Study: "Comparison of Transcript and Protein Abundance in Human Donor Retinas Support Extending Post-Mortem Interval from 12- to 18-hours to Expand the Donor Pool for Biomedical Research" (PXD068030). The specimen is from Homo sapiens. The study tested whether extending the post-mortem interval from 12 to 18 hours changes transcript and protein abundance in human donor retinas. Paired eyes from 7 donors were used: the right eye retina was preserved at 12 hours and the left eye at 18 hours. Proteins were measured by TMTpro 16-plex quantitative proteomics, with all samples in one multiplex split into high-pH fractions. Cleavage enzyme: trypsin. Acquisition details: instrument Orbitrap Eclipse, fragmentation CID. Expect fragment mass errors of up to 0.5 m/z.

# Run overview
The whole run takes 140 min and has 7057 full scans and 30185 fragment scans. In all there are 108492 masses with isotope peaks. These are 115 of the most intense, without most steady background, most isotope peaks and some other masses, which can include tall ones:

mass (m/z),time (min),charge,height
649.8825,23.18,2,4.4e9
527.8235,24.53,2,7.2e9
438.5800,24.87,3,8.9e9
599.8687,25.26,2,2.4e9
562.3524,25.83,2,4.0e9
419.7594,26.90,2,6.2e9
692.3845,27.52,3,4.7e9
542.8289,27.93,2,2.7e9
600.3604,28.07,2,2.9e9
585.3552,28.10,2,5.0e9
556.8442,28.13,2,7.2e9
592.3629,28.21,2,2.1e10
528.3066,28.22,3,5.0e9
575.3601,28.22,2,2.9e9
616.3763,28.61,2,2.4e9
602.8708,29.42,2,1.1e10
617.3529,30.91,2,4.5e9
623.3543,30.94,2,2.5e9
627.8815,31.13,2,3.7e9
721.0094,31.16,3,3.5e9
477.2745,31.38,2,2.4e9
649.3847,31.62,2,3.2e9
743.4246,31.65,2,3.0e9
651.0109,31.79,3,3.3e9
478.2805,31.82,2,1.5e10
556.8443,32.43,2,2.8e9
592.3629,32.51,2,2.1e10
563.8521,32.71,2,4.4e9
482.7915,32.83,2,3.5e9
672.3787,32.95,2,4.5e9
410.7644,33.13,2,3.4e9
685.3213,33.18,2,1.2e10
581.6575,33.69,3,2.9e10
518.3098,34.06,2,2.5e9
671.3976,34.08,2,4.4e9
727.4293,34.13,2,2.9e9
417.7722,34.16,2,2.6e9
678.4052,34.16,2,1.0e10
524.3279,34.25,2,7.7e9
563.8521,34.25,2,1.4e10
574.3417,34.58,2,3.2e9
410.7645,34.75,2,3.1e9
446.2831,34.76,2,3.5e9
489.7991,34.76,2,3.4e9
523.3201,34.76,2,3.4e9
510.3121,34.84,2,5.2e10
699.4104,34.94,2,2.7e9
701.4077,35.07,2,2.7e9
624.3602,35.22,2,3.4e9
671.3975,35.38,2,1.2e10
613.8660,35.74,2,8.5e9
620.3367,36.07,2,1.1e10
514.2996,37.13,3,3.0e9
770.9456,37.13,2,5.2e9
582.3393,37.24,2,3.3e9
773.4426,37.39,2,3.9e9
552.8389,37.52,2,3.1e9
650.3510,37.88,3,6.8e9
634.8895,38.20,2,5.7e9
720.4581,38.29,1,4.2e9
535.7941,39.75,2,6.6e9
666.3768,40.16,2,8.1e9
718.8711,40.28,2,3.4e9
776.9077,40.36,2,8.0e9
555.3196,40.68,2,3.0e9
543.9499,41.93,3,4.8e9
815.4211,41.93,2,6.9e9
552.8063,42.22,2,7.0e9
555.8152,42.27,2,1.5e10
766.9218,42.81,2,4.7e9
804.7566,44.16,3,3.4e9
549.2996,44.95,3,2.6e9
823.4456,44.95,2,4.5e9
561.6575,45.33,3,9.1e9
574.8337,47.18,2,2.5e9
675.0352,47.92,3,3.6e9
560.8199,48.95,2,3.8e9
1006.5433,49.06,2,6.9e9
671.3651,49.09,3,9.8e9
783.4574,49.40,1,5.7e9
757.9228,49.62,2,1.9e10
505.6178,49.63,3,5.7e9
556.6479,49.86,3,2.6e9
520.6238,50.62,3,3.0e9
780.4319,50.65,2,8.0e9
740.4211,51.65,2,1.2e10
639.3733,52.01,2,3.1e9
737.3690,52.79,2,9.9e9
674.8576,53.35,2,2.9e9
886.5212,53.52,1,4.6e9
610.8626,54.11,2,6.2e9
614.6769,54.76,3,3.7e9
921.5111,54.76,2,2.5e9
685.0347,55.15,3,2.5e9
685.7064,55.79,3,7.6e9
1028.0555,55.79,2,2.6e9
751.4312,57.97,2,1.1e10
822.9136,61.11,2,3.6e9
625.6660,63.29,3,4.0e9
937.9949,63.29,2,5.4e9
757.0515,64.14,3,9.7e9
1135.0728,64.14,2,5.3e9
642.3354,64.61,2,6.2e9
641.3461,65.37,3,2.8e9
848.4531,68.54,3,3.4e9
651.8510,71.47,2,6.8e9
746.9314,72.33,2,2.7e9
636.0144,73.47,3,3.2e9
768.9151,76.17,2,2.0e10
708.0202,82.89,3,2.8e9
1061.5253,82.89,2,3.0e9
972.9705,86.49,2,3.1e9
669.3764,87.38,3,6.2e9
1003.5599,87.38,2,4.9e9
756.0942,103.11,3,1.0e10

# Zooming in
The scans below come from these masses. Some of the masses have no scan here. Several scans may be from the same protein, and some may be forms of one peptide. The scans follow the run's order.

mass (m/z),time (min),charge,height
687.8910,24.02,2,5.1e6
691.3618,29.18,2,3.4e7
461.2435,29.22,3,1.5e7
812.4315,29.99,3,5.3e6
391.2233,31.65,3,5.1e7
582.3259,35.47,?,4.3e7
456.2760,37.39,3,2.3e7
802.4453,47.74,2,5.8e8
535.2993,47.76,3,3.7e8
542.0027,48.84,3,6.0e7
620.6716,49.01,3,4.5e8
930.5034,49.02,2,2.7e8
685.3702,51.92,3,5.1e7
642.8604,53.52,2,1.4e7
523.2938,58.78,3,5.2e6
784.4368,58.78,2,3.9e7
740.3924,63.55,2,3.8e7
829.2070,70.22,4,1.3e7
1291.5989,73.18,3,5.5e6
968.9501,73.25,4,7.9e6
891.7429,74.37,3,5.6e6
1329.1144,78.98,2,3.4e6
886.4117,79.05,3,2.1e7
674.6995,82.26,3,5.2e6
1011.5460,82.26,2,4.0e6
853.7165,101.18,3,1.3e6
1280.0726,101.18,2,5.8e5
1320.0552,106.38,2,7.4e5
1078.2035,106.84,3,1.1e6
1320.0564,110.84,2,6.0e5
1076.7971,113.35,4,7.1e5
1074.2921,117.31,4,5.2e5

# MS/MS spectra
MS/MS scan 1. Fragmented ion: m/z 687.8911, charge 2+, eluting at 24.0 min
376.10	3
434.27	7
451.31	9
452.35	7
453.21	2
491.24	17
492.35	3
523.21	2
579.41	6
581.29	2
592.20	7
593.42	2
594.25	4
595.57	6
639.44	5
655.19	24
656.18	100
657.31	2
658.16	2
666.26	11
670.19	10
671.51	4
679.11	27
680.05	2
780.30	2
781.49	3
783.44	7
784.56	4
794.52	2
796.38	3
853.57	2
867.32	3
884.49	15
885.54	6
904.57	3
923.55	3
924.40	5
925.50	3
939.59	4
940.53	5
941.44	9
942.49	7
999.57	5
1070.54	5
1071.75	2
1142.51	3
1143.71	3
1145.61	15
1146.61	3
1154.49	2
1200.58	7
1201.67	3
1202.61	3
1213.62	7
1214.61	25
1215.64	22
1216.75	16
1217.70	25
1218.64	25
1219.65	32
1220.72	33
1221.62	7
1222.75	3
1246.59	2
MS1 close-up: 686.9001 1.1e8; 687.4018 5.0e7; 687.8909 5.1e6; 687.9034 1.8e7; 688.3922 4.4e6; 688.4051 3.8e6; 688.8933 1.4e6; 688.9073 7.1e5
Hits:
#1 (tmtpro)-ADTSTSGK(tmtpro) [90%]
Source protein: TATA-binding protein-associated factor 172 (BTAF1, O14981)
Ion assignments: 451.31 (y1+); 491.24 (b2+); 492.35 (b2+ iso1); 679.11 (precursor-H2O++); 780.30 (b5+); 783.44 (y5+); 784.56 (y5+ iso1); 867.32 (b6+); 884.49 (y6+); 885.54 (y6+ iso1); 924.40 (b7+); 925.50 (b7+ iso1); 999.57 (y7+)

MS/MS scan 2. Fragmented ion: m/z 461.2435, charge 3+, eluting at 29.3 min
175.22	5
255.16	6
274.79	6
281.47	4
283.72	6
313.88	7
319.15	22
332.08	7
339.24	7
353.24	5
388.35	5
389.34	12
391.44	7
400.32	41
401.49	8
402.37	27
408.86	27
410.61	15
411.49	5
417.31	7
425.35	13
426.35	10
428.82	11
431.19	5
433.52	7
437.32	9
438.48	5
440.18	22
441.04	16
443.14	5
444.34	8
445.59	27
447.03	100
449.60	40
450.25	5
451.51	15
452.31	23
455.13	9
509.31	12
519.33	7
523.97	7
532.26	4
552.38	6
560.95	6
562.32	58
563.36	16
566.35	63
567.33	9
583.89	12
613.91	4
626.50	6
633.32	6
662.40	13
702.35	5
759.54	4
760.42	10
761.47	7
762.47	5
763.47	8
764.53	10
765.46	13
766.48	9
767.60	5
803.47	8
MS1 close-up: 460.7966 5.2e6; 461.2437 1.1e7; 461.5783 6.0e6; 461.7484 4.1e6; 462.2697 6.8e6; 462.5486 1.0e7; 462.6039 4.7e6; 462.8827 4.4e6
Hits:
#1 (tmtpro)-FGGPR(cit)DQGSR [99%]
Source protein: RNA-binding protein FUS (FUS, P35637)
Ion assignments: 175.22 (y1+); 319.15 (y3+); 408.86 (y7++); 410.61 (b5++); 437.32 (y8++); 452.31 (b1+); 509.31 (b2+); 532.26 (b7++); 560.95 (b8++); 562.32 (y5+); 563.36 (y5+ iso1); 566.35 (b3+); 567.33 (b3+ iso1); 702.35 (y6-NH3+); 803.47 (b5-NH3+)

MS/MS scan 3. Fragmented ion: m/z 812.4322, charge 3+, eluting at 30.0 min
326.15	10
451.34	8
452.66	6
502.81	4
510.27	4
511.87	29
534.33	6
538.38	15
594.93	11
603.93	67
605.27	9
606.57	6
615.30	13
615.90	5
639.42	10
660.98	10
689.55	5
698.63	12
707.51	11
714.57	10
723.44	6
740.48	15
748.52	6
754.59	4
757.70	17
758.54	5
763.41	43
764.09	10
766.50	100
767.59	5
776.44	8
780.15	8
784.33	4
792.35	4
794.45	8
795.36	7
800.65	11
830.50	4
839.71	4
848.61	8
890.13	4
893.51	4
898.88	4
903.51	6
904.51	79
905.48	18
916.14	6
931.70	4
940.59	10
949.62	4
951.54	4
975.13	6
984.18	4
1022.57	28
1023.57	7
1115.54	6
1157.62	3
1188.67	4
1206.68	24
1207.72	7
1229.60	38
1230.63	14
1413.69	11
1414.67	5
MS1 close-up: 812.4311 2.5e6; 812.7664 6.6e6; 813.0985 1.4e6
Hits:
#1 (tmtpro)-SAAAGNQPGGNPSPGGATTSK(tmtpro) [99%]
Source protein: Rod cGMP-specific 3',5'-cyclic phosphodiesterase subunit alpha (PDE6A, P16499)
Ion assignments: 451.34 (y1+); 511.87 (y8++); 534.33 (b3+); 538.38 (y2+); 594.93 (y10-H2O++); 603.93 (y10++); 605.27 (b4+); 615.30 (b11++); 639.42 (y3+); 660.98 (y11++); 689.55 (y12++); 698.63 (b13-H2O++); 707.51 (b13++); 723.44 (y4-NH3+); 740.48 (y4+); 766.50 (y14++); 776.44 (b6+); 784.33 (b15++); 794.45 (y5-NH3+); 830.50 (y15++); 848.61 (b17++); 890.13 (b18-H2O++); 898.88 (b18++); 904.51 (b7+); 905.48 (b7+ iso1); 916.14 (y17++); 940.59 (b19-H2O++); 949.62 (b19++); 951.54 (y18++); 984.18 (b20-H2O++); 1022.57 (y8+); 1023.57 (y8+ iso1); 1115.54 (b10+); 1188.67 (y10-H2O+); 1206.68 (y10+); 1207.72 (y10+ iso1); 1229.60 (b11+); 1230.63 (b11+ iso1); 1413.69 (b13+); 1414.67 (b13+ iso1)

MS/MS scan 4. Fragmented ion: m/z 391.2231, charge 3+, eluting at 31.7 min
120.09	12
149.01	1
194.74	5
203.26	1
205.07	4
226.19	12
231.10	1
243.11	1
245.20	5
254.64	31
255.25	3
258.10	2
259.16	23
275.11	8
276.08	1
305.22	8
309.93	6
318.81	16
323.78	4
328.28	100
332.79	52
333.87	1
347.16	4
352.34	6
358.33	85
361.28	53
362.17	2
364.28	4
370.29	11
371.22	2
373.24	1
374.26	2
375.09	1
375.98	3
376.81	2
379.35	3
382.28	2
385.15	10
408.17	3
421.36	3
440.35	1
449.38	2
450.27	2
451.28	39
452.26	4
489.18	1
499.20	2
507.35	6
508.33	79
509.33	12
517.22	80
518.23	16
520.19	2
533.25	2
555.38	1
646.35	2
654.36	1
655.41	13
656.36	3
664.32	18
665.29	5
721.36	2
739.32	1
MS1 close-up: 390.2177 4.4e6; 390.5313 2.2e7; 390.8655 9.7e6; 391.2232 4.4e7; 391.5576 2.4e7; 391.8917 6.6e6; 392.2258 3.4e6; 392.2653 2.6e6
Hits:
#1 HHLEFGK(tmtpro) [99%]
Source protein: Rod cGMP-specific 3',5'-cyclic phosphodiesterase subunit alpha (PDE6A, P16499) (or a close relative)
Ion assignments: 120.09 (Imm-F); 194.74 (b3++); 226.19 (y1++); 254.64 (y2++); 259.16 (b4++); 275.11 (b2+); 328.28 (y3++); 332.79 (b5++); 361.28 (b6++); 385.15 (precursor-H2O+++); 451.28 (y1+); 452.26 (y1+ iso1); 508.33 (y2+); 509.33 (y2+ iso1); 517.22 (b4+); 518.23 (b4+ iso1); 655.41 (y3+); 656.36 (y3+ iso1); 664.32 (b5+); 665.29 (b5+ iso1); 721.36 (b6+)

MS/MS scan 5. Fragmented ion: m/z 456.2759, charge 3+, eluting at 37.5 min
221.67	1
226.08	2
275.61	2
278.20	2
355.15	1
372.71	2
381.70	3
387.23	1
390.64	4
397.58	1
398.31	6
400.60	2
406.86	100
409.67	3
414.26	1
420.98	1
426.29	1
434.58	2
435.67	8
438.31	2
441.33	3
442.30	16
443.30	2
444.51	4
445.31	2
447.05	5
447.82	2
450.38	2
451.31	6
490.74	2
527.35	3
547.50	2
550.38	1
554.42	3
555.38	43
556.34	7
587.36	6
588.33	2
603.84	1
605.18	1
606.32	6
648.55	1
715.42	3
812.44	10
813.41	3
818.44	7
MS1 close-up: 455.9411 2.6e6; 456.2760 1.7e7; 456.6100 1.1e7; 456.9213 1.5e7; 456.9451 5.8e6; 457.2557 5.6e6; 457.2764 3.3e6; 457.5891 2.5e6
Hits:
#1 (tmtpro)-HIPQEALVR [99%]
Source protein: Rod cGMP-specific 3',5'-cyclic phosphodiesterase subunit alpha (PDE6A, P16499)
Ion assignments: 381.70 (b4-H2O++); 406.86 (y7++); 441.33 (y4-NH3+); 442.30 (b1+); 443.30 (b1+ iso1); 527.35 (a2+); 547.50 (b7++); 555.38 (b2+); 556.34 (b2+ iso1); 587.36 (y5+); 588.33 (y5+ iso1); 715.42 (y6+); 812.44 (y7+); 813.41 (y7+ iso1)

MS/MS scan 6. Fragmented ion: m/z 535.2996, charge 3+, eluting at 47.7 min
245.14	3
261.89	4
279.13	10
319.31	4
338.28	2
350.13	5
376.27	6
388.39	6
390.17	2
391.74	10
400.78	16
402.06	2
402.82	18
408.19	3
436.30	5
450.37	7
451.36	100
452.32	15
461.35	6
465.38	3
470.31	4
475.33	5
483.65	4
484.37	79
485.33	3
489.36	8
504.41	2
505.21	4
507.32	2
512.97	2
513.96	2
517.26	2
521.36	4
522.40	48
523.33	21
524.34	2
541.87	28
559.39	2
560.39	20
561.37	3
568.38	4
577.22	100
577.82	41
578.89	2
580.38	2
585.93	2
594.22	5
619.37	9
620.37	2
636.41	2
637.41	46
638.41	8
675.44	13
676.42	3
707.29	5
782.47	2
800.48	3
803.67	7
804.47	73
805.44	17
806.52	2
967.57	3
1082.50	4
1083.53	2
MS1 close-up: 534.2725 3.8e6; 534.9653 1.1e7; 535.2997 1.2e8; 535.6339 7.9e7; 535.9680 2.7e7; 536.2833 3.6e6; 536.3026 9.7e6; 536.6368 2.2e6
Hits:
#1 (tmtpro)-ALADEYDAK(tmtpro) [99%]
Source protein: Rod cGMP-specific 3',5'-cyclic phosphodiesterase subunit alpha (PDE6A, P16499)
Ion assignments: 319.31 (y3++); 338.28 (b4++); 376.27 (b1+); 391.74 (y4-H2O++); 400.78 (y4++); 402.82 (b5++); 451.36 (y1+); 452.32 (y1+ iso1); 461.35 (a2+); 465.38 (y5++); 475.33 (b6-H2O++); 484.37 (b6++); 489.36 (b2+); 504.41 (y2-H2O+); 522.40 (y2+); 523.33 (y2+ iso1); 541.87 (b7++); 560.39 (b3+); 561.37 (b3+ iso1); 568.38 (b8-H2O++); 577.22 (b8++); 619.37 (y3-H2O+); 637.41 (y3+); 638.41 (y3+ iso1); 675.44 (b4+); 676.42 (b4+ iso1); 782.47 (y4-H2O+); 800.48 (y4+); 804.47 (b5+); 805.44 (b5+ iso1); 967.57 (b6+); 1082.50 (b7+); 1083.53 (b7+ iso1)

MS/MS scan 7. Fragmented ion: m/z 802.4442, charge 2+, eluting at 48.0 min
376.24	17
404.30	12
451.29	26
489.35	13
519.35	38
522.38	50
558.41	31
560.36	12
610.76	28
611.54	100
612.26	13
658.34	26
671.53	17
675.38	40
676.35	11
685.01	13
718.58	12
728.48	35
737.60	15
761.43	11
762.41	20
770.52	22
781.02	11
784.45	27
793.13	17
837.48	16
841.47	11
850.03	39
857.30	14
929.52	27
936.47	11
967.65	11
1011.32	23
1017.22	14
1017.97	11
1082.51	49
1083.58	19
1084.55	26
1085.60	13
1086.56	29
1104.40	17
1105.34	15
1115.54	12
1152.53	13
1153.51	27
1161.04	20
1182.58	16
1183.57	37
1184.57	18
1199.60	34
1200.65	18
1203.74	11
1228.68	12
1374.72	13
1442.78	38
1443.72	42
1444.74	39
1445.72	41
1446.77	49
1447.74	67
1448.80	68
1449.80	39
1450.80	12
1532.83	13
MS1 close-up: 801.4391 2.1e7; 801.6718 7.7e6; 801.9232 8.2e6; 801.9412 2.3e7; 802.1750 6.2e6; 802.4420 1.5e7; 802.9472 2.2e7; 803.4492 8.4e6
Same neutral mass as scan 6, at another charge and at about the same time. Recurring here: scan 6's b1+, b2+, b3+, b4+, b7+, y1+ and y2+.
Hits:
#1 (tmtpro)-ALADEYDAK(tmtpro) [99%]
Source protein: Rod cGMP-specific 3',5'-cyclic phosphodiesterase subunit alpha (PDE6A, P16499)
Ion assignments: 376.24 (b1+); 451.29 (y1+); 489.35 (b2+); 522.38 (y2+); 558.41 (y7++); 560.36 (b3+); 675.38 (b4+); 676.35 (b4+ iso1); 929.52 (y5+); 1082.51 (b7+); 1083.58 (b7+ iso1); 1115.54 (y7+); 1153.51 (b8+); 1228.68 (y8+)

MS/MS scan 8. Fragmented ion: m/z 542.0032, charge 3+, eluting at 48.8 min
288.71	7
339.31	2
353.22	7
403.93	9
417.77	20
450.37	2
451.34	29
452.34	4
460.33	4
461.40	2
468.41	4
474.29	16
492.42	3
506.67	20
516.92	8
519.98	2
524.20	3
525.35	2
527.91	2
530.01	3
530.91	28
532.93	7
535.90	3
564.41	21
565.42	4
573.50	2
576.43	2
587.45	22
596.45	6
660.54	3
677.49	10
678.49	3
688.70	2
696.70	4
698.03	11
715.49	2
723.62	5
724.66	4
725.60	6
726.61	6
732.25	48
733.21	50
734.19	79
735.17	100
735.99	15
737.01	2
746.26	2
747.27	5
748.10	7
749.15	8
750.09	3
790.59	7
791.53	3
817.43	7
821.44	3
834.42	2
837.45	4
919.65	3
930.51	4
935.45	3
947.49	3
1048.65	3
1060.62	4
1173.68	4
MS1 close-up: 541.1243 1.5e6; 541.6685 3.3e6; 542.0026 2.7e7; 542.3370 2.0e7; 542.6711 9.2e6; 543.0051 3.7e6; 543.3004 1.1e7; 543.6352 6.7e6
Hits:
#1 (tmtpro)-RDEEILLK(tmtpro) [99%]
Source protein: Rod cGMP-specific 3',5'-cyclic phosphodiesterase subunit alpha (PDE6A, P16499)
Ion assignments: 417.77 (b4++); 451.34 (y1+); 452.34 (y1+ iso1); 460.33 (y5++); 474.29 (b5++); 530.91 (b6++); 564.41 (y2+); 565.42 (y2+ iso1); 576.43 (b2+); 587.45 (b7++); 677.49 (y3+); 678.49 (y3+ iso1); 790.59 (y4+); 791.53 (y4+ iso1); 834.42 (b4+); 919.65 (y5+); 947.49 (b5+); 1048.65 (y6+); 1060.62 (b6+); 1173.68 (b7+)

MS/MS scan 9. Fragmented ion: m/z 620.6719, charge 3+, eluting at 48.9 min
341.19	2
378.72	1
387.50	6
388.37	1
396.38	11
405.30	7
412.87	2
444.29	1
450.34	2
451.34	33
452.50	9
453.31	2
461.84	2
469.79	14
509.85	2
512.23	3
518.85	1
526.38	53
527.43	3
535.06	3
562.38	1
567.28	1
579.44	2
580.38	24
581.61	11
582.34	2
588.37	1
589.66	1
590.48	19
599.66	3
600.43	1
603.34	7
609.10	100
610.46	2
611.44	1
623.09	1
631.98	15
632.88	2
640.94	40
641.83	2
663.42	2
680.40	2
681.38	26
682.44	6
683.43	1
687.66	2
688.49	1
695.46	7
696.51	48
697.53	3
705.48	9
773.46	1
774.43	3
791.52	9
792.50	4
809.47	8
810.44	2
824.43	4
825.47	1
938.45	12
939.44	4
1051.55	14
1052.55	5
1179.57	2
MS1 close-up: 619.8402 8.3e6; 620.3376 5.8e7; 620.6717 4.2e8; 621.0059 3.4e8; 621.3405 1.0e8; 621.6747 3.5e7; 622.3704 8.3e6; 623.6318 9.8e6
Hits:
#1 (tmtpro)-DFQENLQTEK(tmtpro) [99%]
Source protein: Rod cGMP-specific 3',5'-cyclic phosphodiesterase subunit alpha (PDE6A, P16499)
Ion assignments: 341.19 (y3++); 405.30 (y4++); 451.34 (y1+); 452.50 (y1+ iso1); 461.84 (y5++); 469.79 (b5++); 509.85 (y6-H2O++); 526.38 (b6++); 580.38 (y2+); 590.48 (b7++); 631.98 (b8-H2O++); 640.94 (b8++); 663.42 (y3-H2O+); 681.38 (y3+); 682.44 (y3+ iso1); 695.46 (b3+); 696.51 (b9-H2O++); 705.48 (b9++); 791.52 (y4-H2O+); 809.47 (y4+); 810.44 (y4+ iso1); 824.43 (b4+); 825.47 (b4+ iso1); 938.45 (b5+); 939.44 (b5+ iso1); 1051.55 (b6+); 1052.55 (b6+ iso1); 1179.57 (b7+)

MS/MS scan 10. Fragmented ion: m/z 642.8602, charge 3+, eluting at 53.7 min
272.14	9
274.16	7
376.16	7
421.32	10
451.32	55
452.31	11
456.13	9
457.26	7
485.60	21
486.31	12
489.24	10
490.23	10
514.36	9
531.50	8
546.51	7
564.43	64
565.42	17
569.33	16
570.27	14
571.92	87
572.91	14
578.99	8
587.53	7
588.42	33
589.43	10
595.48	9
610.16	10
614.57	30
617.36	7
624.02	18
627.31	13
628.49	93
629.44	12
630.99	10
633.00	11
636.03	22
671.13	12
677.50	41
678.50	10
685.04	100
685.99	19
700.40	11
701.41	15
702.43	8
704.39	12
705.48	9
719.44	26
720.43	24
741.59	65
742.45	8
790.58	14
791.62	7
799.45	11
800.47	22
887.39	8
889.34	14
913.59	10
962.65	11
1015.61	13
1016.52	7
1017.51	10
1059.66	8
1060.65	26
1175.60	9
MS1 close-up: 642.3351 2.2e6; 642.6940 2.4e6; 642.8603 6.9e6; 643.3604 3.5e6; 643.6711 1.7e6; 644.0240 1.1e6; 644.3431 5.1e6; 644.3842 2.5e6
Hits: unassigned

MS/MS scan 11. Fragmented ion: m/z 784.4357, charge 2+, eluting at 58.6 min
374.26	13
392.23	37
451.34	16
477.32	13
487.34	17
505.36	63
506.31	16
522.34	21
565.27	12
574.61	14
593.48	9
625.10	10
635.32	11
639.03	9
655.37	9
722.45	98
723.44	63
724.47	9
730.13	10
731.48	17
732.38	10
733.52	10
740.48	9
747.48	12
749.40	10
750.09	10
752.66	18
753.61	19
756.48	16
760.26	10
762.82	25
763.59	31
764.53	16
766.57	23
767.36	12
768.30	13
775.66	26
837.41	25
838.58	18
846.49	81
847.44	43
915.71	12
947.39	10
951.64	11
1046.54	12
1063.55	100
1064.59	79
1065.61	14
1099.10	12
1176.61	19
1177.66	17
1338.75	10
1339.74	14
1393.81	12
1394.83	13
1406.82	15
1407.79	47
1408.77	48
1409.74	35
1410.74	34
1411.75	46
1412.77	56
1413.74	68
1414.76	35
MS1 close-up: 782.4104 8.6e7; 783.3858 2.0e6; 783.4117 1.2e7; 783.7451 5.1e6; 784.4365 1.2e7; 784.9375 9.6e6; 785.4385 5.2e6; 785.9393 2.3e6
Hits:
#1 (tmtpro)-SIPEDTVTFVR [99%]
Source protein: Sterol 26-hydroxylase, mitochondrial (CYP27A1, Q02318)
Ion assignments: 392.23 (b1+); 477.32 (a2+); 487.34 (b2-H2O+); 505.36 (b2+); 506.31 (b2+ iso1); 522.34 (y4+); 722.45 (y6+); 731.48 (b4+); 732.38 (b4+ iso1); 775.66 (precursor-H2O++); 837.41 (y7+); 846.49 (b5+); 847.44 (b5+ iso1); 947.39 (b6+); 1046.54 (b7+); 1063.55 (y9+); 1064.59 (y9+ iso1); 1176.61 (y10+); 1177.66 (y10+ iso1); 1393.81 (b10+); 1394.83 (b10+ iso1)

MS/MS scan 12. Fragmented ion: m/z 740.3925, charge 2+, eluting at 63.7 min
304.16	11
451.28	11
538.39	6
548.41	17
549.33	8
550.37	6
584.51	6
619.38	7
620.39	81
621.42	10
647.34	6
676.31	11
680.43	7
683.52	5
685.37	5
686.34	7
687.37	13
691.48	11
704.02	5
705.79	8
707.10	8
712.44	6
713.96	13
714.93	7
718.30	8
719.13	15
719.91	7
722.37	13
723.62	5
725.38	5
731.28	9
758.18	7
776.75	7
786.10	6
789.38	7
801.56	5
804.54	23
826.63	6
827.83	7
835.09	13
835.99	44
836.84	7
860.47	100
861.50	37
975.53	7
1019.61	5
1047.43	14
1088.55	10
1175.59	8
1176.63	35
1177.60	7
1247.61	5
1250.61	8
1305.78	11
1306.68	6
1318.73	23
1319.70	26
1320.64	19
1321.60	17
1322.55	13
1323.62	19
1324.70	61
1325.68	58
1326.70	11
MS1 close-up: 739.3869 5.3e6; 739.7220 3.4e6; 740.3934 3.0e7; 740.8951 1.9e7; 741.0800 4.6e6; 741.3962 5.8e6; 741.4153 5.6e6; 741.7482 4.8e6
Hits:
#1 (tmtpro)-SLDALGWEER [99%]
Source protein: 4'-phosphopantetheine phosphatase (PANK4, Q9NVE7)
Ion assignments: 304.16 (y2+); 619.38 (y4+); 620.39 (b3+); 621.42 (b3+ iso1); 676.31 (y5+); 691.48 (b4+); 731.28 (precursor-H2O++); 789.38 (y6+); 804.54 (b5+); 860.47 (y7+); 975.53 (y8+); 1019.61 (a7+); 1088.55 (y9+); 1176.63 (b8+); 1177.60 (b8+ iso1); 1305.78 (b9+); 1306.68 (b9+ iso1)

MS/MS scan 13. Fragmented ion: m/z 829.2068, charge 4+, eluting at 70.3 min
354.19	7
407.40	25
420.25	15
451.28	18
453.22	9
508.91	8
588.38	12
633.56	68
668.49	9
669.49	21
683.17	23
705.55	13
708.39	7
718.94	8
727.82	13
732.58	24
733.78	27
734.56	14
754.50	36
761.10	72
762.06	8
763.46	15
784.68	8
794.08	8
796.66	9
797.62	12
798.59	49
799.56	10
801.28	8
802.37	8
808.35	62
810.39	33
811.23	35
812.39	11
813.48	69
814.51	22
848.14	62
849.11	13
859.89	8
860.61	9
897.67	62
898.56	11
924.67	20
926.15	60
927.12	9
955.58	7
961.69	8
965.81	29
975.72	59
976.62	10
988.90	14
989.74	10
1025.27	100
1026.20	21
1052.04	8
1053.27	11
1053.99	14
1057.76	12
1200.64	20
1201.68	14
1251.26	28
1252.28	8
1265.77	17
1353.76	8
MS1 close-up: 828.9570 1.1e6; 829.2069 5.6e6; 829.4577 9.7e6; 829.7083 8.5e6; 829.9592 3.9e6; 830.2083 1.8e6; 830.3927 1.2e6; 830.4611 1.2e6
Hits:
#1 (tmtpro)-DPEIQEALHEEVVGVVPAGQVPQHK(tmtpro) [99%]
Source protein: Sterol 26-hydroxylase, mitochondrial (CYP27A1, Q02318)
Ion assignments: 407.40 (y4++); 420.25 (b1+); 451.28 (y1+); 588.38 (y2+); 633.56 (y9++); 669.49 (b9++); 683.17 (y10++); 705.55 (y17+++); 732.58 (y11++); 733.78 (b10++); 761.10 (y12++); 798.59 (b11++); 810.39 (y13++); 813.48 (y4+); 814.51 (y4+ iso1); 848.14 (b12++); 859.89 (y14++); 897.67 (b13++); 924.67 (y15++); 926.15 (b14++); 965.81 (y24+++); 975.72 (b15++); 1025.27 (b16++); 1057.76 (y17++); 1200.64 (b8+); 1251.26 (b21++); 1265.77 (y9+)

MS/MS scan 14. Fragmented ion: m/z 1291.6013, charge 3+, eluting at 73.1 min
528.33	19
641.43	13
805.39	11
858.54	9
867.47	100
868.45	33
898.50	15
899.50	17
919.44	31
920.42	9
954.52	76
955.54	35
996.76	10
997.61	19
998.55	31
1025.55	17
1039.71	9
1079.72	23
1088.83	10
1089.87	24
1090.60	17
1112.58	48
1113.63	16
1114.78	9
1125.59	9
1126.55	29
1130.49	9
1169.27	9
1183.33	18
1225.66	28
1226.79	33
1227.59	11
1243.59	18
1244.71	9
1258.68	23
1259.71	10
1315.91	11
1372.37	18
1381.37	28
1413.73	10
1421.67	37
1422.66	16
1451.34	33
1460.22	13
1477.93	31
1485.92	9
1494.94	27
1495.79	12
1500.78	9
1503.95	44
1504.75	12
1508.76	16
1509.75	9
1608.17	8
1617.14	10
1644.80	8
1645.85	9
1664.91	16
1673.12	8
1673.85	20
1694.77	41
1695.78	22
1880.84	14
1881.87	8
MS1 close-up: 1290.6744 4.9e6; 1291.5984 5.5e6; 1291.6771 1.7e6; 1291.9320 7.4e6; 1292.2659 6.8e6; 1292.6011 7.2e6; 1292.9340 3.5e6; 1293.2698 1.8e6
Hits:
#1 (tmtpro)-GAEQDNPNQYSWGENYAGSSGLMSASPELGPAQR [99%]
Source protein: 4'-phosphopantetheine phosphatase (PANK4, Q9NVE7)
Ion assignments: 528.33 (y5+); 641.43 (y6+); 805.39 (b5+); 858.54 (y18++); 867.47 (y8+); 868.45 (y8+ iso1); 919.44 (b6+); 920.42 (b6+ iso1); 954.52 (y9+); 955.54 (y9+ iso1); 1025.55 (y10+); 1112.58 (y11+); 1113.63 (y11+ iso1); 1130.49 (b8+); 1183.33 (y23++); 1225.66 (y12-H2O+); 1226.79 (y24++); 1243.59 (y12+); 1244.71 (y12+ iso1); 1258.68 (b9+); 1259.71 (b9+ iso1); 1315.91 (b22++); 1372.37 (y26++ or b23-H2O++); 1381.37 (b23++); 1413.73 (y14+); 1421.67 (b10+); 1422.66 (b10+ iso1); 1451.34 (b25-H2O++); 1460.22 (b25++); 1477.93 (y28++); 1500.78 (y15+); 1503.95 (b26++); 1508.76 (b11+); 1509.75 (b11+ iso1); 1617.14 (b28++); 1644.80 (y17+); 1645.85 (y17+ iso1); 1673.12 (b29++); 1694.77 (b12+); 1695.78 (b12+ iso1); 1880.84 (b14+); 1881.87 (b14+ iso1)

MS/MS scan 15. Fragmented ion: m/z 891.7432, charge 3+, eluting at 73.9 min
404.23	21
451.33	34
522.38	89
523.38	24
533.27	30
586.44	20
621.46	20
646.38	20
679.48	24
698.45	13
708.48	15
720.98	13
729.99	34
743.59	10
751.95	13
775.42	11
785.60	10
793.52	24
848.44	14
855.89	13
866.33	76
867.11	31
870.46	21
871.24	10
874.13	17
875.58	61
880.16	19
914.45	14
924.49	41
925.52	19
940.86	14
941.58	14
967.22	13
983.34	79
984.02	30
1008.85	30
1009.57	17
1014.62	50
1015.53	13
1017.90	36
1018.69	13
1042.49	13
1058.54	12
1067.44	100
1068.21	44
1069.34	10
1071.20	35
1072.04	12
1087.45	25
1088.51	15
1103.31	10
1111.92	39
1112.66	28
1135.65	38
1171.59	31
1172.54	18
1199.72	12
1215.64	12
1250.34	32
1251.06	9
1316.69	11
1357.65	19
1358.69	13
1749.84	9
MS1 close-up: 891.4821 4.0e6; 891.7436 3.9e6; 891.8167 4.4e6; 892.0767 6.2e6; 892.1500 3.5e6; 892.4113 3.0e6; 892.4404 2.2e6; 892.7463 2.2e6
Hits:
#1 (tmtpro)-TYESEQEWTQYMM(ox)LEQTR [98%]
Source protein: Rod cGMP-specific 3',5'-cyclic phosphodiesterase subunit alpha (PDE6A, P16499)
Ion assignments: 404.23 (y3+); 533.27 (y4+); 586.44 (b7++); 646.38 (y5+); 679.48 (b8++); 698.45 (b3+); 720.98 (b9-H2O++); 729.99 (b9++); 751.95 (y11++); 775.42 (y6-H2O+); 793.52 (y6+); 875.58 (b11++); 914.45 (b5+); 924.49 (y7+); 925.52 (y7+ iso1); 940.86 (b12++); 1014.62 (b13++); 1042.49 (b6+); 1071.20 (b14++); 1087.45 (y8+); 1088.51 (y8+ iso1); 1135.65 (b15++); 1171.59 (b7+); 1172.54 (b7+ iso1); 1199.72 (b16++); 1215.64 (y9+); 1250.34 (b17++); 1316.69 (y10+); 1357.65 (b8+); 1358.69 (b8+ iso1); 1749.84 (b11+)

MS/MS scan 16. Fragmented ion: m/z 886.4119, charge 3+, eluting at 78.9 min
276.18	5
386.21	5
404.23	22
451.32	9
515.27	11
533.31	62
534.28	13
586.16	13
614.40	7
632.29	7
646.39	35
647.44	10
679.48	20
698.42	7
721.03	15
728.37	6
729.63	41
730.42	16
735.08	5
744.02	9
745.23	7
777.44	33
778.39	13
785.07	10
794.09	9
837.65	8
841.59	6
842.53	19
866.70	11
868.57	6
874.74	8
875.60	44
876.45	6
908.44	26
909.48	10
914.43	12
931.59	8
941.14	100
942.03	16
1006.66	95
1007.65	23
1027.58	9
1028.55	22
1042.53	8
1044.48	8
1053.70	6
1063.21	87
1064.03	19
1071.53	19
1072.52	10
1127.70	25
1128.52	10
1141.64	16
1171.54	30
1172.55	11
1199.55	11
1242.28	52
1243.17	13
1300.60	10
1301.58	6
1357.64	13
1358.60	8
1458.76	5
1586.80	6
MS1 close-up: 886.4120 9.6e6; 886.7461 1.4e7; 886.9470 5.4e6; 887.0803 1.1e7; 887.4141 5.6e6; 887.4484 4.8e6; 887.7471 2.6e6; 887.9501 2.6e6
Against scan 15, the neutral mass is about 15.99 Da lighter. The peaks in common include that scan's b8+, b8++, b9++, b11++, b12++, y3+, y4+ and y5+. Shifted by that mass, divided by the ion's charge: that scan's b13++ to 1006.66, b14++ to 1063.21, b15++ to 1127.70, b17++ to 1242.28, y6+ to 777.44.
Hits:
#1 (tmtpro)-TYESEQEWTQYMMLEQTR [99%]
Source protein: Rod cGMP-specific 3',5'-cyclic phosphodiesterase subunit alpha (PDE6A, P16499)
Ion assignments: 276.18 (y2+); 386.21 (y3-H2O+); 404.23 (y3+); 515.27 (y4-H2O+); 533.31 (y4+); 534.28 (y4+ iso1); 646.39 (y5+); 647.44 (y5+ iso1); 679.48 (b8++); 698.42 (b3+); 721.03 (b9-H2O++); 729.63 (b9++); 735.08 (y11-H2O++); 744.02 (y11++); 777.44 (y6+); 778.39 (y6+ iso1); 785.07 (b10-H2O++); 794.09 (b10++); 866.70 (b11-H2O++); 875.60 (b11++); 908.44 (y7+); 909.48 (y7+ iso1); 914.43 (b5+); 941.14 (b12++); 1006.66 (b13++); 1042.53 (b6+); 1063.21 (b14++); 1071.53 (y8+); 1072.52 (y8+ iso1); 1127.70 (b15++); 1171.54 (b7+); 1172.55 (b7+ iso1); 1199.55 (y9+); 1242.28 (b17++); 1300.60 (y10+); 1301.58 (y10+ iso1); 1357.64 (b8+); 1358.60 (b8+ iso1); 1458.76 (b9+); 1586.80 (b10+)

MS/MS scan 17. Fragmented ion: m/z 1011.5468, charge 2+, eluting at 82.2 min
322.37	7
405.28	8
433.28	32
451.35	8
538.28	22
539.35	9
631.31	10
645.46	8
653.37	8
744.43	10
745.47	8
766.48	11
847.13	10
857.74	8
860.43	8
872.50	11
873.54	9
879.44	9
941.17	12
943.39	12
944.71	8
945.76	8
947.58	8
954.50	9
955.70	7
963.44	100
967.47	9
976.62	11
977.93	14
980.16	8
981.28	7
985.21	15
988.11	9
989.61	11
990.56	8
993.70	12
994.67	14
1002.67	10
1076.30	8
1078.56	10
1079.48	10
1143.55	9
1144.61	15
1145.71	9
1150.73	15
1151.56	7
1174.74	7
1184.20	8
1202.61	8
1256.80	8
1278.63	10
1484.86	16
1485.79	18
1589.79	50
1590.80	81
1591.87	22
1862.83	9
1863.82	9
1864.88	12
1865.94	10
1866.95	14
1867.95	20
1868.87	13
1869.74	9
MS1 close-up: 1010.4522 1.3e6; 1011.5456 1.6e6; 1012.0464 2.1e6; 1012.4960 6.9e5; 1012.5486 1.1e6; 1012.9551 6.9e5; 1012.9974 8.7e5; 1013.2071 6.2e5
Hits:
#1 (tmtpro)-QPTLQAAELIDSEFR [99%]
Source protein: TATA-binding protein-associated factor 172 (BTAF1, O14981)
Ion assignments: 322.37 (y2+); 405.28 (a1+); 433.28 (b1+); 451.35 (y3+); 538.28 (y4+); 539.35 (y4+ iso1); 631.31 (b3+); 653.37 (y5+); 744.43 (b4+); 766.48 (y6+); 872.50 (b5+); 879.44 (y7+); 1002.67 (precursor-H2O++); 1079.48 (y9+); 1143.55 (b8+); 1150.73 (y10+); 1151.56 (y10+ iso1); 1256.80 (b9+); 1278.63 (y11+); 1484.86 (b11+); 1485.79 (b11+ iso1); 1589.79 (y14+)

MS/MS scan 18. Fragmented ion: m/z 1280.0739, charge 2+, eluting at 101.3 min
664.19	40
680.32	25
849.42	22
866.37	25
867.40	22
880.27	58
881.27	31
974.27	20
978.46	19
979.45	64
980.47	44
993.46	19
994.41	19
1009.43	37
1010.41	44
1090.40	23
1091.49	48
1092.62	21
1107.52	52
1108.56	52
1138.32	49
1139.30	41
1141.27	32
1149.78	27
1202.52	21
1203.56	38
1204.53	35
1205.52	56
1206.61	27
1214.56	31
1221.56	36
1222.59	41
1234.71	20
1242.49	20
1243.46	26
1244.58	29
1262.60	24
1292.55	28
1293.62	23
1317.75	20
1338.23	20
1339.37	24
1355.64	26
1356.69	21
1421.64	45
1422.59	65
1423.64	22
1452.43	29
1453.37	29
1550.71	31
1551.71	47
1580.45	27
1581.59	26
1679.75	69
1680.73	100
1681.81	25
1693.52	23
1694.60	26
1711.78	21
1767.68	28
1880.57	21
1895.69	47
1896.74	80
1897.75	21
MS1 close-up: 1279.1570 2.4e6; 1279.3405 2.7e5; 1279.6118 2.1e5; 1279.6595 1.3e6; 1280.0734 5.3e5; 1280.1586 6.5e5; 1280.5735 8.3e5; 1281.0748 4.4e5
Hits:
#1 (tmtpro)-FVEWLQNAEEESESEGEEN [99%]
Source protein: eIF5-mimic protein 1 (BZW2, Q9Y6E2)
Ion assignments: 664.19 (y6+); 680.32 (b3+); 866.37 (b4+); 880.27 (y8+); 881.27 (y8+ iso1); 979.45 (b5+); 980.47 (b5+ iso1); 1009.43 (y9+); 1090.40 (b6-NH3+); 1107.52 (b6+); 1138.32 (y10+); 1139.30 (y10+ iso1); 1203.56 (b7-H2O+); 1204.53 (b7-H2O+ iso1); 1221.56 (b7+); 1292.55 (b8+); 1293.62 (b8+ iso1); 1421.64 (b9+); 1452.43 (y13+); 1453.37 (y13+ iso1); 1550.71 (b10+); 1580.45 (y14+); 1581.59 (y14+ iso1); 1679.75 (b11+); 1693.52 (y15+); 1694.60 (y15+ iso1); 1895.69 (b13+)

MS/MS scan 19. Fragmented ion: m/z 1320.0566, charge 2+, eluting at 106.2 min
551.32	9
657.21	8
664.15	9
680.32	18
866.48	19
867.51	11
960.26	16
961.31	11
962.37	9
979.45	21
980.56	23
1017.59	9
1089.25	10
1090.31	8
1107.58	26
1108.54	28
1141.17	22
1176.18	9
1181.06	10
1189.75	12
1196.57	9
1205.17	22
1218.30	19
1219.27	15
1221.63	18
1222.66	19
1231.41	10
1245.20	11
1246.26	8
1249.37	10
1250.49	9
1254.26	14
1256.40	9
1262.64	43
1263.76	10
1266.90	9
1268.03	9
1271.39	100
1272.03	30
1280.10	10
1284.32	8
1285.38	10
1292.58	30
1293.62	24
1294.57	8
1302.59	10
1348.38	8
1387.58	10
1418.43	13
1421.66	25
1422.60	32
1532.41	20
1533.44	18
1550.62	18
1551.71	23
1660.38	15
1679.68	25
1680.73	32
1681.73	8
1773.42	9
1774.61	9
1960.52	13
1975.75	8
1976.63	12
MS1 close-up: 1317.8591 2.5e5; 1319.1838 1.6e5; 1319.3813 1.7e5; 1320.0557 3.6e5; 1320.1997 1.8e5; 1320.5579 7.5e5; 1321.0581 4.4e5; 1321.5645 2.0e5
Compared with scan 18, the neutral mass is about 79.97 Da heavier. Shared peaks include scan 18's b5+, b6+, b7+, b8+, b9+, b10+, b11+ and y6+. Moved by the same mass: scan 18's b13+ to 1975.75, y8+ to 960.26, y9+ to 1089.25, y10+ to 1218.30, y13+ to 1532.41.
Hits:
#1 (tmtpro)-FVEWLQNAEEES(ph)ESEGEEN [70%]
#2 (tmtpro)-FVEWLQNAEEESES(ph)EGEEN [20%]
Too few site-determining ions to place the modification firmly.
Source protein: eIF5-mimic protein 1 (BZW2, Q9Y6E2)
Ion assignments under the best match: 551.32 (b2+); 664.15 (y6+); 680.32 (b3+); 866.48 (b4+); 867.51 (b4+ iso1); 960.26 (y8+); 961.31 (y8+ iso1); 979.45 (b5+); 1089.25 (y9+); 1090.31 (y9+ iso1); 1107.58 (b6+); 1218.30 (y10+); 1219.27 (y10+ iso1); 1221.63 (b7+); 1249.37 (y11-H3PO4+); 1250.49 (y11-H3PO4+ iso1); 1271.39 (precursor-H3PO4++); 1292.58 (b8+); 1293.62 (b8+ iso1); 1418.43 (y12+); 1421.66 (b9+); 1532.41 (y13+); 1533.44 (y13+ iso1); 1550.62 (b10+); 1660.38 (y14+); 1679.68 (b11+); 1680.73 (b11+ iso1); 1773.42 (y15+); 1774.61 (y15+ iso1); 1975.75 (b13+); 1976.63 (b13+ iso1)

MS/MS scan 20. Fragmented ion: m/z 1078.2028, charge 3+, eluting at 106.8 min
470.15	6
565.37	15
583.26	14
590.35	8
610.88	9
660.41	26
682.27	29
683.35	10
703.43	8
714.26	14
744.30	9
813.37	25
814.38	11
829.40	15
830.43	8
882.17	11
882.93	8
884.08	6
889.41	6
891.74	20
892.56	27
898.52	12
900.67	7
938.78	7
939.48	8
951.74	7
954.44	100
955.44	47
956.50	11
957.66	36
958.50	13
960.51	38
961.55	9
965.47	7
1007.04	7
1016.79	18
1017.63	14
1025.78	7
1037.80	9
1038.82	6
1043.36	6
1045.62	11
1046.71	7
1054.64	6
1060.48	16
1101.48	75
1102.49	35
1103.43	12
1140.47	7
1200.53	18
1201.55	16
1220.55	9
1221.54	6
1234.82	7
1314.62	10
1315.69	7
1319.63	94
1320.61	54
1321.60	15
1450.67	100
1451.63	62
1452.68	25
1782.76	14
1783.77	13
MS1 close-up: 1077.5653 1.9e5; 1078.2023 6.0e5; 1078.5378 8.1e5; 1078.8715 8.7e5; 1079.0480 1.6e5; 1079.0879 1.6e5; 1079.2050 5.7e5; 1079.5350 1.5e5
Hits:
#1 (tmtpro)-DAVLEDC(cam)LVMPDQEIVFPLDM(ox)GIVGH [85%]
Source protein: Rod cGMP-specific 3',5'-cyclic phosphodiesterase subunit alpha (PDE6A, P16499)
Ion assignments: 590.35 (b3+); 610.88 (b8++); 660.41 (b9++); 703.43 (b4+); 744.30 (y7+); 891.74 (y16++); 954.44 (y9+); 955.44 (y9+ iso1); 957.66 (y17++); 960.51 (b14++); 1007.04 (y18++); 1016.79 (b15++); 1054.64 (y19-H2O++); 1101.48 (y10+); 1102.49 (y10+ iso1); 1140.47 (b17++); 1200.53 (y11+); 1201.55 (y11+ iso1); 1220.55 (b8+); 1221.54 (b8+ iso1); 1319.63 (b9+); 1320.61 (b9+ iso1); 1450.67 (b10+); 1451.63 (b10+ iso1); 1782.76 (y16+); 1783.77 (y16+ iso1)

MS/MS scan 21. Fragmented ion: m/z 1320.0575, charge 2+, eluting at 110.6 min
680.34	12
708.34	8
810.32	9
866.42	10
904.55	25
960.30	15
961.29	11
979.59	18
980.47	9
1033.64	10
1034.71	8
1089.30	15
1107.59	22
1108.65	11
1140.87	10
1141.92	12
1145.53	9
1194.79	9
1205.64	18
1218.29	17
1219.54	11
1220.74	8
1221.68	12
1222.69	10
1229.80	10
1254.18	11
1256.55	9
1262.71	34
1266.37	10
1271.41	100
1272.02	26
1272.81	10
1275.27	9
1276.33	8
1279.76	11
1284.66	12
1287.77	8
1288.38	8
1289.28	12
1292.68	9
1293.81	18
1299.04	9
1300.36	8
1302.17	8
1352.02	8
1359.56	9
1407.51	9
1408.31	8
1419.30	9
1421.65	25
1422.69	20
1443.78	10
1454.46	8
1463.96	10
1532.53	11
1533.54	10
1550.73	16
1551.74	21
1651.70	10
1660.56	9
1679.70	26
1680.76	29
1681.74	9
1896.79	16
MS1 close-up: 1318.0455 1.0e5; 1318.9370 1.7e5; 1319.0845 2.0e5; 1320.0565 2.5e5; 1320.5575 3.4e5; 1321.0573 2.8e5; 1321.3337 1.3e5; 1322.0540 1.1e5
Relative to scan 18, the neutral mass is about 79.97 Da heavier. Recurring here: that scan's b4+, b5+, b6+, b7+, b8+, b9+, b10+ and b11+. Shifted by that mass: scan 18's y8+ to 960.30, y9+ to 1089.30, y10+ to 1218.29, y13+ to 1532.53, y14+ to 1660.56.
Hits:
#1 (tmtpro)-FVEWLQNAEEESES(ph)EGEEN [50%]
#2 (tmtpro)-FVEWLQNAEEES(ph)ESEGEEN [40%]
Too few site-determining ions to place the modification firmly.
Source protein: eIF5-mimic protein 1 (BZW2, Q9Y6E2)
Ion assignments under the best match: 680.34 (b3+); 866.42 (b4+); 960.30 (y8+); 961.29 (y8+ iso1); 979.59 (b5+); 980.47 (b5+ iso1); 1089.30 (y9+); 1107.59 (b6+); 1108.65 (b6+ iso1); 1218.29 (y10+); 1221.68 (b7+); 1222.69 (b7+ iso1); 1271.41 (precursor-H3PO4++); 1292.68 (b8+); 1421.65 (b9+); 1422.69 (b9+ iso1); 1532.53 (y13+); 1533.54 (y13+ iso1); 1550.73 (b10+); 1660.56 (y14+); 1679.70 (b11+); 1680.76 (b11+ iso1)

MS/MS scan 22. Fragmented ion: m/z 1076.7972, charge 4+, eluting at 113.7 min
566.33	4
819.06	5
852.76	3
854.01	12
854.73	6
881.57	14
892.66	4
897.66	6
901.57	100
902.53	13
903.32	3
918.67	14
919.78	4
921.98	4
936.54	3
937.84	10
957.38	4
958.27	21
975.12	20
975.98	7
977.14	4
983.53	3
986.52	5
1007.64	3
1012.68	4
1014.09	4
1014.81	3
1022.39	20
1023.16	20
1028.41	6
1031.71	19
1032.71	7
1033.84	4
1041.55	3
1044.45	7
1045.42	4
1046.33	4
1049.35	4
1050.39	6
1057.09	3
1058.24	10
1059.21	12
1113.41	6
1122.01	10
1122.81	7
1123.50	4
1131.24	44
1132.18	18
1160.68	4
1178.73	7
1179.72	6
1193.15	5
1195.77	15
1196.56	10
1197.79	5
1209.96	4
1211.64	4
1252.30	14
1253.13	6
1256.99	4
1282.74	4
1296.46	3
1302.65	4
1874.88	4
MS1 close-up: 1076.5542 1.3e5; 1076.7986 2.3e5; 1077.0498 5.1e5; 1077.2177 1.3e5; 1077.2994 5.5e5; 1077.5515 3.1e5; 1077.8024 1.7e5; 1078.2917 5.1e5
Hits:
#1 (tmtpro)-EPWEC(cam)EEEELAEILQAELPDADK(tmtpro)YEIN(deam)K(tmtpro) [85%]
Source protein: Rod cGMP-specific 3',5'-cyclic phosphodiesterase subunit alpha (PDE6A, P16499)
Ion assignments: 566.33 (y2+); 854.01 (b11++); 901.57 (y10++); 918.67 (b12++); 958.27 (y11++); 975.12 (b13++); 1022.39 (b14-H2O++ or y12++); 1031.71 (b14++); 1058.24 (y13++); 1122.01 (y14++ or b16-H2O++); 1131.24 (b16++); 1178.73 (y15++); 1195.77 (b17++); 1252.30 (b18++)

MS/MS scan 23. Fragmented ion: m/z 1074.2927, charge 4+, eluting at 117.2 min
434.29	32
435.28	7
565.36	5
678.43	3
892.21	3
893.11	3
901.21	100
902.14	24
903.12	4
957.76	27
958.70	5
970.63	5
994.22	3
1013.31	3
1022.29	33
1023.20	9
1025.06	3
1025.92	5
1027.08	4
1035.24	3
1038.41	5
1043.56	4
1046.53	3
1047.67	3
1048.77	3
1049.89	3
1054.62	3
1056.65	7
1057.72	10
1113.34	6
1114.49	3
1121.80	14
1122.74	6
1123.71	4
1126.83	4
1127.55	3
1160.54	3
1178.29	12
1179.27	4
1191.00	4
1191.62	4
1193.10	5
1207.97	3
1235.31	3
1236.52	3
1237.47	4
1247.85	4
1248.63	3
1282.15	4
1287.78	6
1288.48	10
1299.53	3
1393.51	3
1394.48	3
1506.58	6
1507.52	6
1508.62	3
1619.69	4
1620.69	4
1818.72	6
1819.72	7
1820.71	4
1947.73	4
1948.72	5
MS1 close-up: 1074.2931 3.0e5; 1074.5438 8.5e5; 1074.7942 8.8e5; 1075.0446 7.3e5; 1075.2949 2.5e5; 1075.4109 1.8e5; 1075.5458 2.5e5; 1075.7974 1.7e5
Hits:
#1 (tmtpro)-EPWEC(triox)EEEELAEILQAELPDADK(tmtpro)YEINK(tmtpro) [35%]
Source protein: Rod cGMP-specific 3',5'-cyclic phosphodiesterase subunit alpha (PDE6A, P16499), if the peptide is right
Ion assignments: 434.29 (b1+); 435.28 (b1+ iso1); 565.36 (y2+); 678.43 (y3+); 901.21 (y10++); 957.76 (y11++); 970.63 (y5+); 1022.29 (y12++); 1057.72 (y13++); 1121.80 (y14++); 1178.29 (y15++); 1191.00 (b17++); 1237.47 (b7-H2O+); 1247.85 (b18++); 1299.53 (y17++)

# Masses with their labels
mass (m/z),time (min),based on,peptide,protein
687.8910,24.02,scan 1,(tmtpro)-ADTSTSGK(tmtpro),BTAF1
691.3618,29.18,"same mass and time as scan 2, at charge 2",(tmtpro)-FGGPR(cit)DQGSR,FUS
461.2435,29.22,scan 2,(tmtpro)-FGGPR(cit)DQGSR,FUS
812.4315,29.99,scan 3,(tmtpro)-SAAAGNQPGGNPSPGGATTSK(tmtpro),PDE6A
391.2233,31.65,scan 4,HHLEFGK(tmtpro),PDE6A (or a close relative)
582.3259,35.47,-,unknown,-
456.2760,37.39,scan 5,(tmtpro)-HIPQEALVR,PDE6A
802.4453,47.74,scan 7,(tmtpro)-ALADEYDAK(tmtpro),PDE6A
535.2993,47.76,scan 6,(tmtpro)-ALADEYDAK(tmtpro),PDE6A
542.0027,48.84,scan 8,(tmtpro)-RDEEILLK(tmtpro),PDE6A
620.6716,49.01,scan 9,(tmtpro)-DFQENLQTEK(tmtpro),PDE6A
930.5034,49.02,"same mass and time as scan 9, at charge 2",(tmtpro)-DFQENLQTEK(tmtpro),PDE6A
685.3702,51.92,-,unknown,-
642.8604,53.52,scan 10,unknown,-
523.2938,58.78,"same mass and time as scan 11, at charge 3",(tmtpro)-SIPEDTVTFVR,CYP27A1
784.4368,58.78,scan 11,(tmtpro)-SIPEDTVTFVR,CYP27A1
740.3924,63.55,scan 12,(tmtpro)-SLDALGWEER,PANK4
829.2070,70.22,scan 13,(tmtpro)-DPEIQEALHEEVVGVVPAGQVPQHK(tmtpro),CYP27A1
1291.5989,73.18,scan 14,(tmtpro)-GAEQDNPNQYSWGENYAGSSGLMSASPELGPAQR,PANK4
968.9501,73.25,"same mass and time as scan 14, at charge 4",(tmtpro)-GAEQDNPNQYSWGENYAGSSGLMSASPELGPAQR,PANK4
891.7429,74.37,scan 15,(tmtpro)-TYESEQEWTQYMM(ox)LEQTR,PDE6A
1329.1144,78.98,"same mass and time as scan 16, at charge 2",(tmtpro)-TYESEQEWTQYMMLEQTR,PDE6A
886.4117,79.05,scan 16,(tmtpro)-TYESEQEWTQYMMLEQTR,PDE6A
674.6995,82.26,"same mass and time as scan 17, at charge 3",(tmtpro)-QPTLQAAELIDSEFR,BTAF1
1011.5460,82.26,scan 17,(tmtpro)-QPTLQAAELIDSEFR,BTAF1
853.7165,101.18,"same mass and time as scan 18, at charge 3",(tmtpro)-FVEWLQNAEEESESEGEEN,BZW2
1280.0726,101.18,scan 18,(tmtpro)-FVEWLQNAEEESESEGEEN,BZW2
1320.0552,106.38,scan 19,(tmtpro)-FVEWLQNAEEES(ph)ESEGEEN (site uncertain),BZW2
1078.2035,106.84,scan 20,(tmtpro)-DAVLEDC(cam)LVMPDQEIVFPLDM(ox)GIVGH,PDE6A
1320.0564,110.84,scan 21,(tmtpro)-FVEWLQNAEEESES(ph)EGEEN (site uncertain),BZW2
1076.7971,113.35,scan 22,(tmtpro)-EPWEC(cam)EEEELAEILQAELPDADK(tmtpro)YEIN(deam)K(tmtpro),PDE6A
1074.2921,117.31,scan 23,(tmtpro)-EPWEC(triox)EEEELAEILQAELPDADK(tmtpro)YEINK(tmtpro) (only a guess),"PDE6A, if the peptide is right"

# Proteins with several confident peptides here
- Scans 1 and 17: 2 peptides of TATA-binding protein-associated factor 172 (BTAF1, O14981). These scans cover residues 187-201 and 1809-1816 of its 1849 residues.
- Scans 3, 4, 5, 6, 7, 8, 9, 15, 16, 20 and 22: 9 peptides of Rod cGMP-specific 3',5'-cyclic phosphodiesterase subunit alpha (PDE6A, P16499). These scans cover residues 67-76, 118-143, 206-213, 478-505, 536-544, 630-636, 690-707, 811-819 and 835-855 of its 860 residues. 1 of the peptides could also come from a close relative. Scan 23 may belong here too.
- Scans 11 and 13: 2 peptides of Sterol 26-hydroxylase, mitochondrial (CYP27A1, Q02318). These scans cover residues 232-242 and 354-378 of its 531 residues.
- Scans 12 and 14: 2 peptides of 4'-phosphopantetheine phosphatase (PANK4, Q9NVE7). These scans cover residues 368-401 and 544-553 of its 773 residues.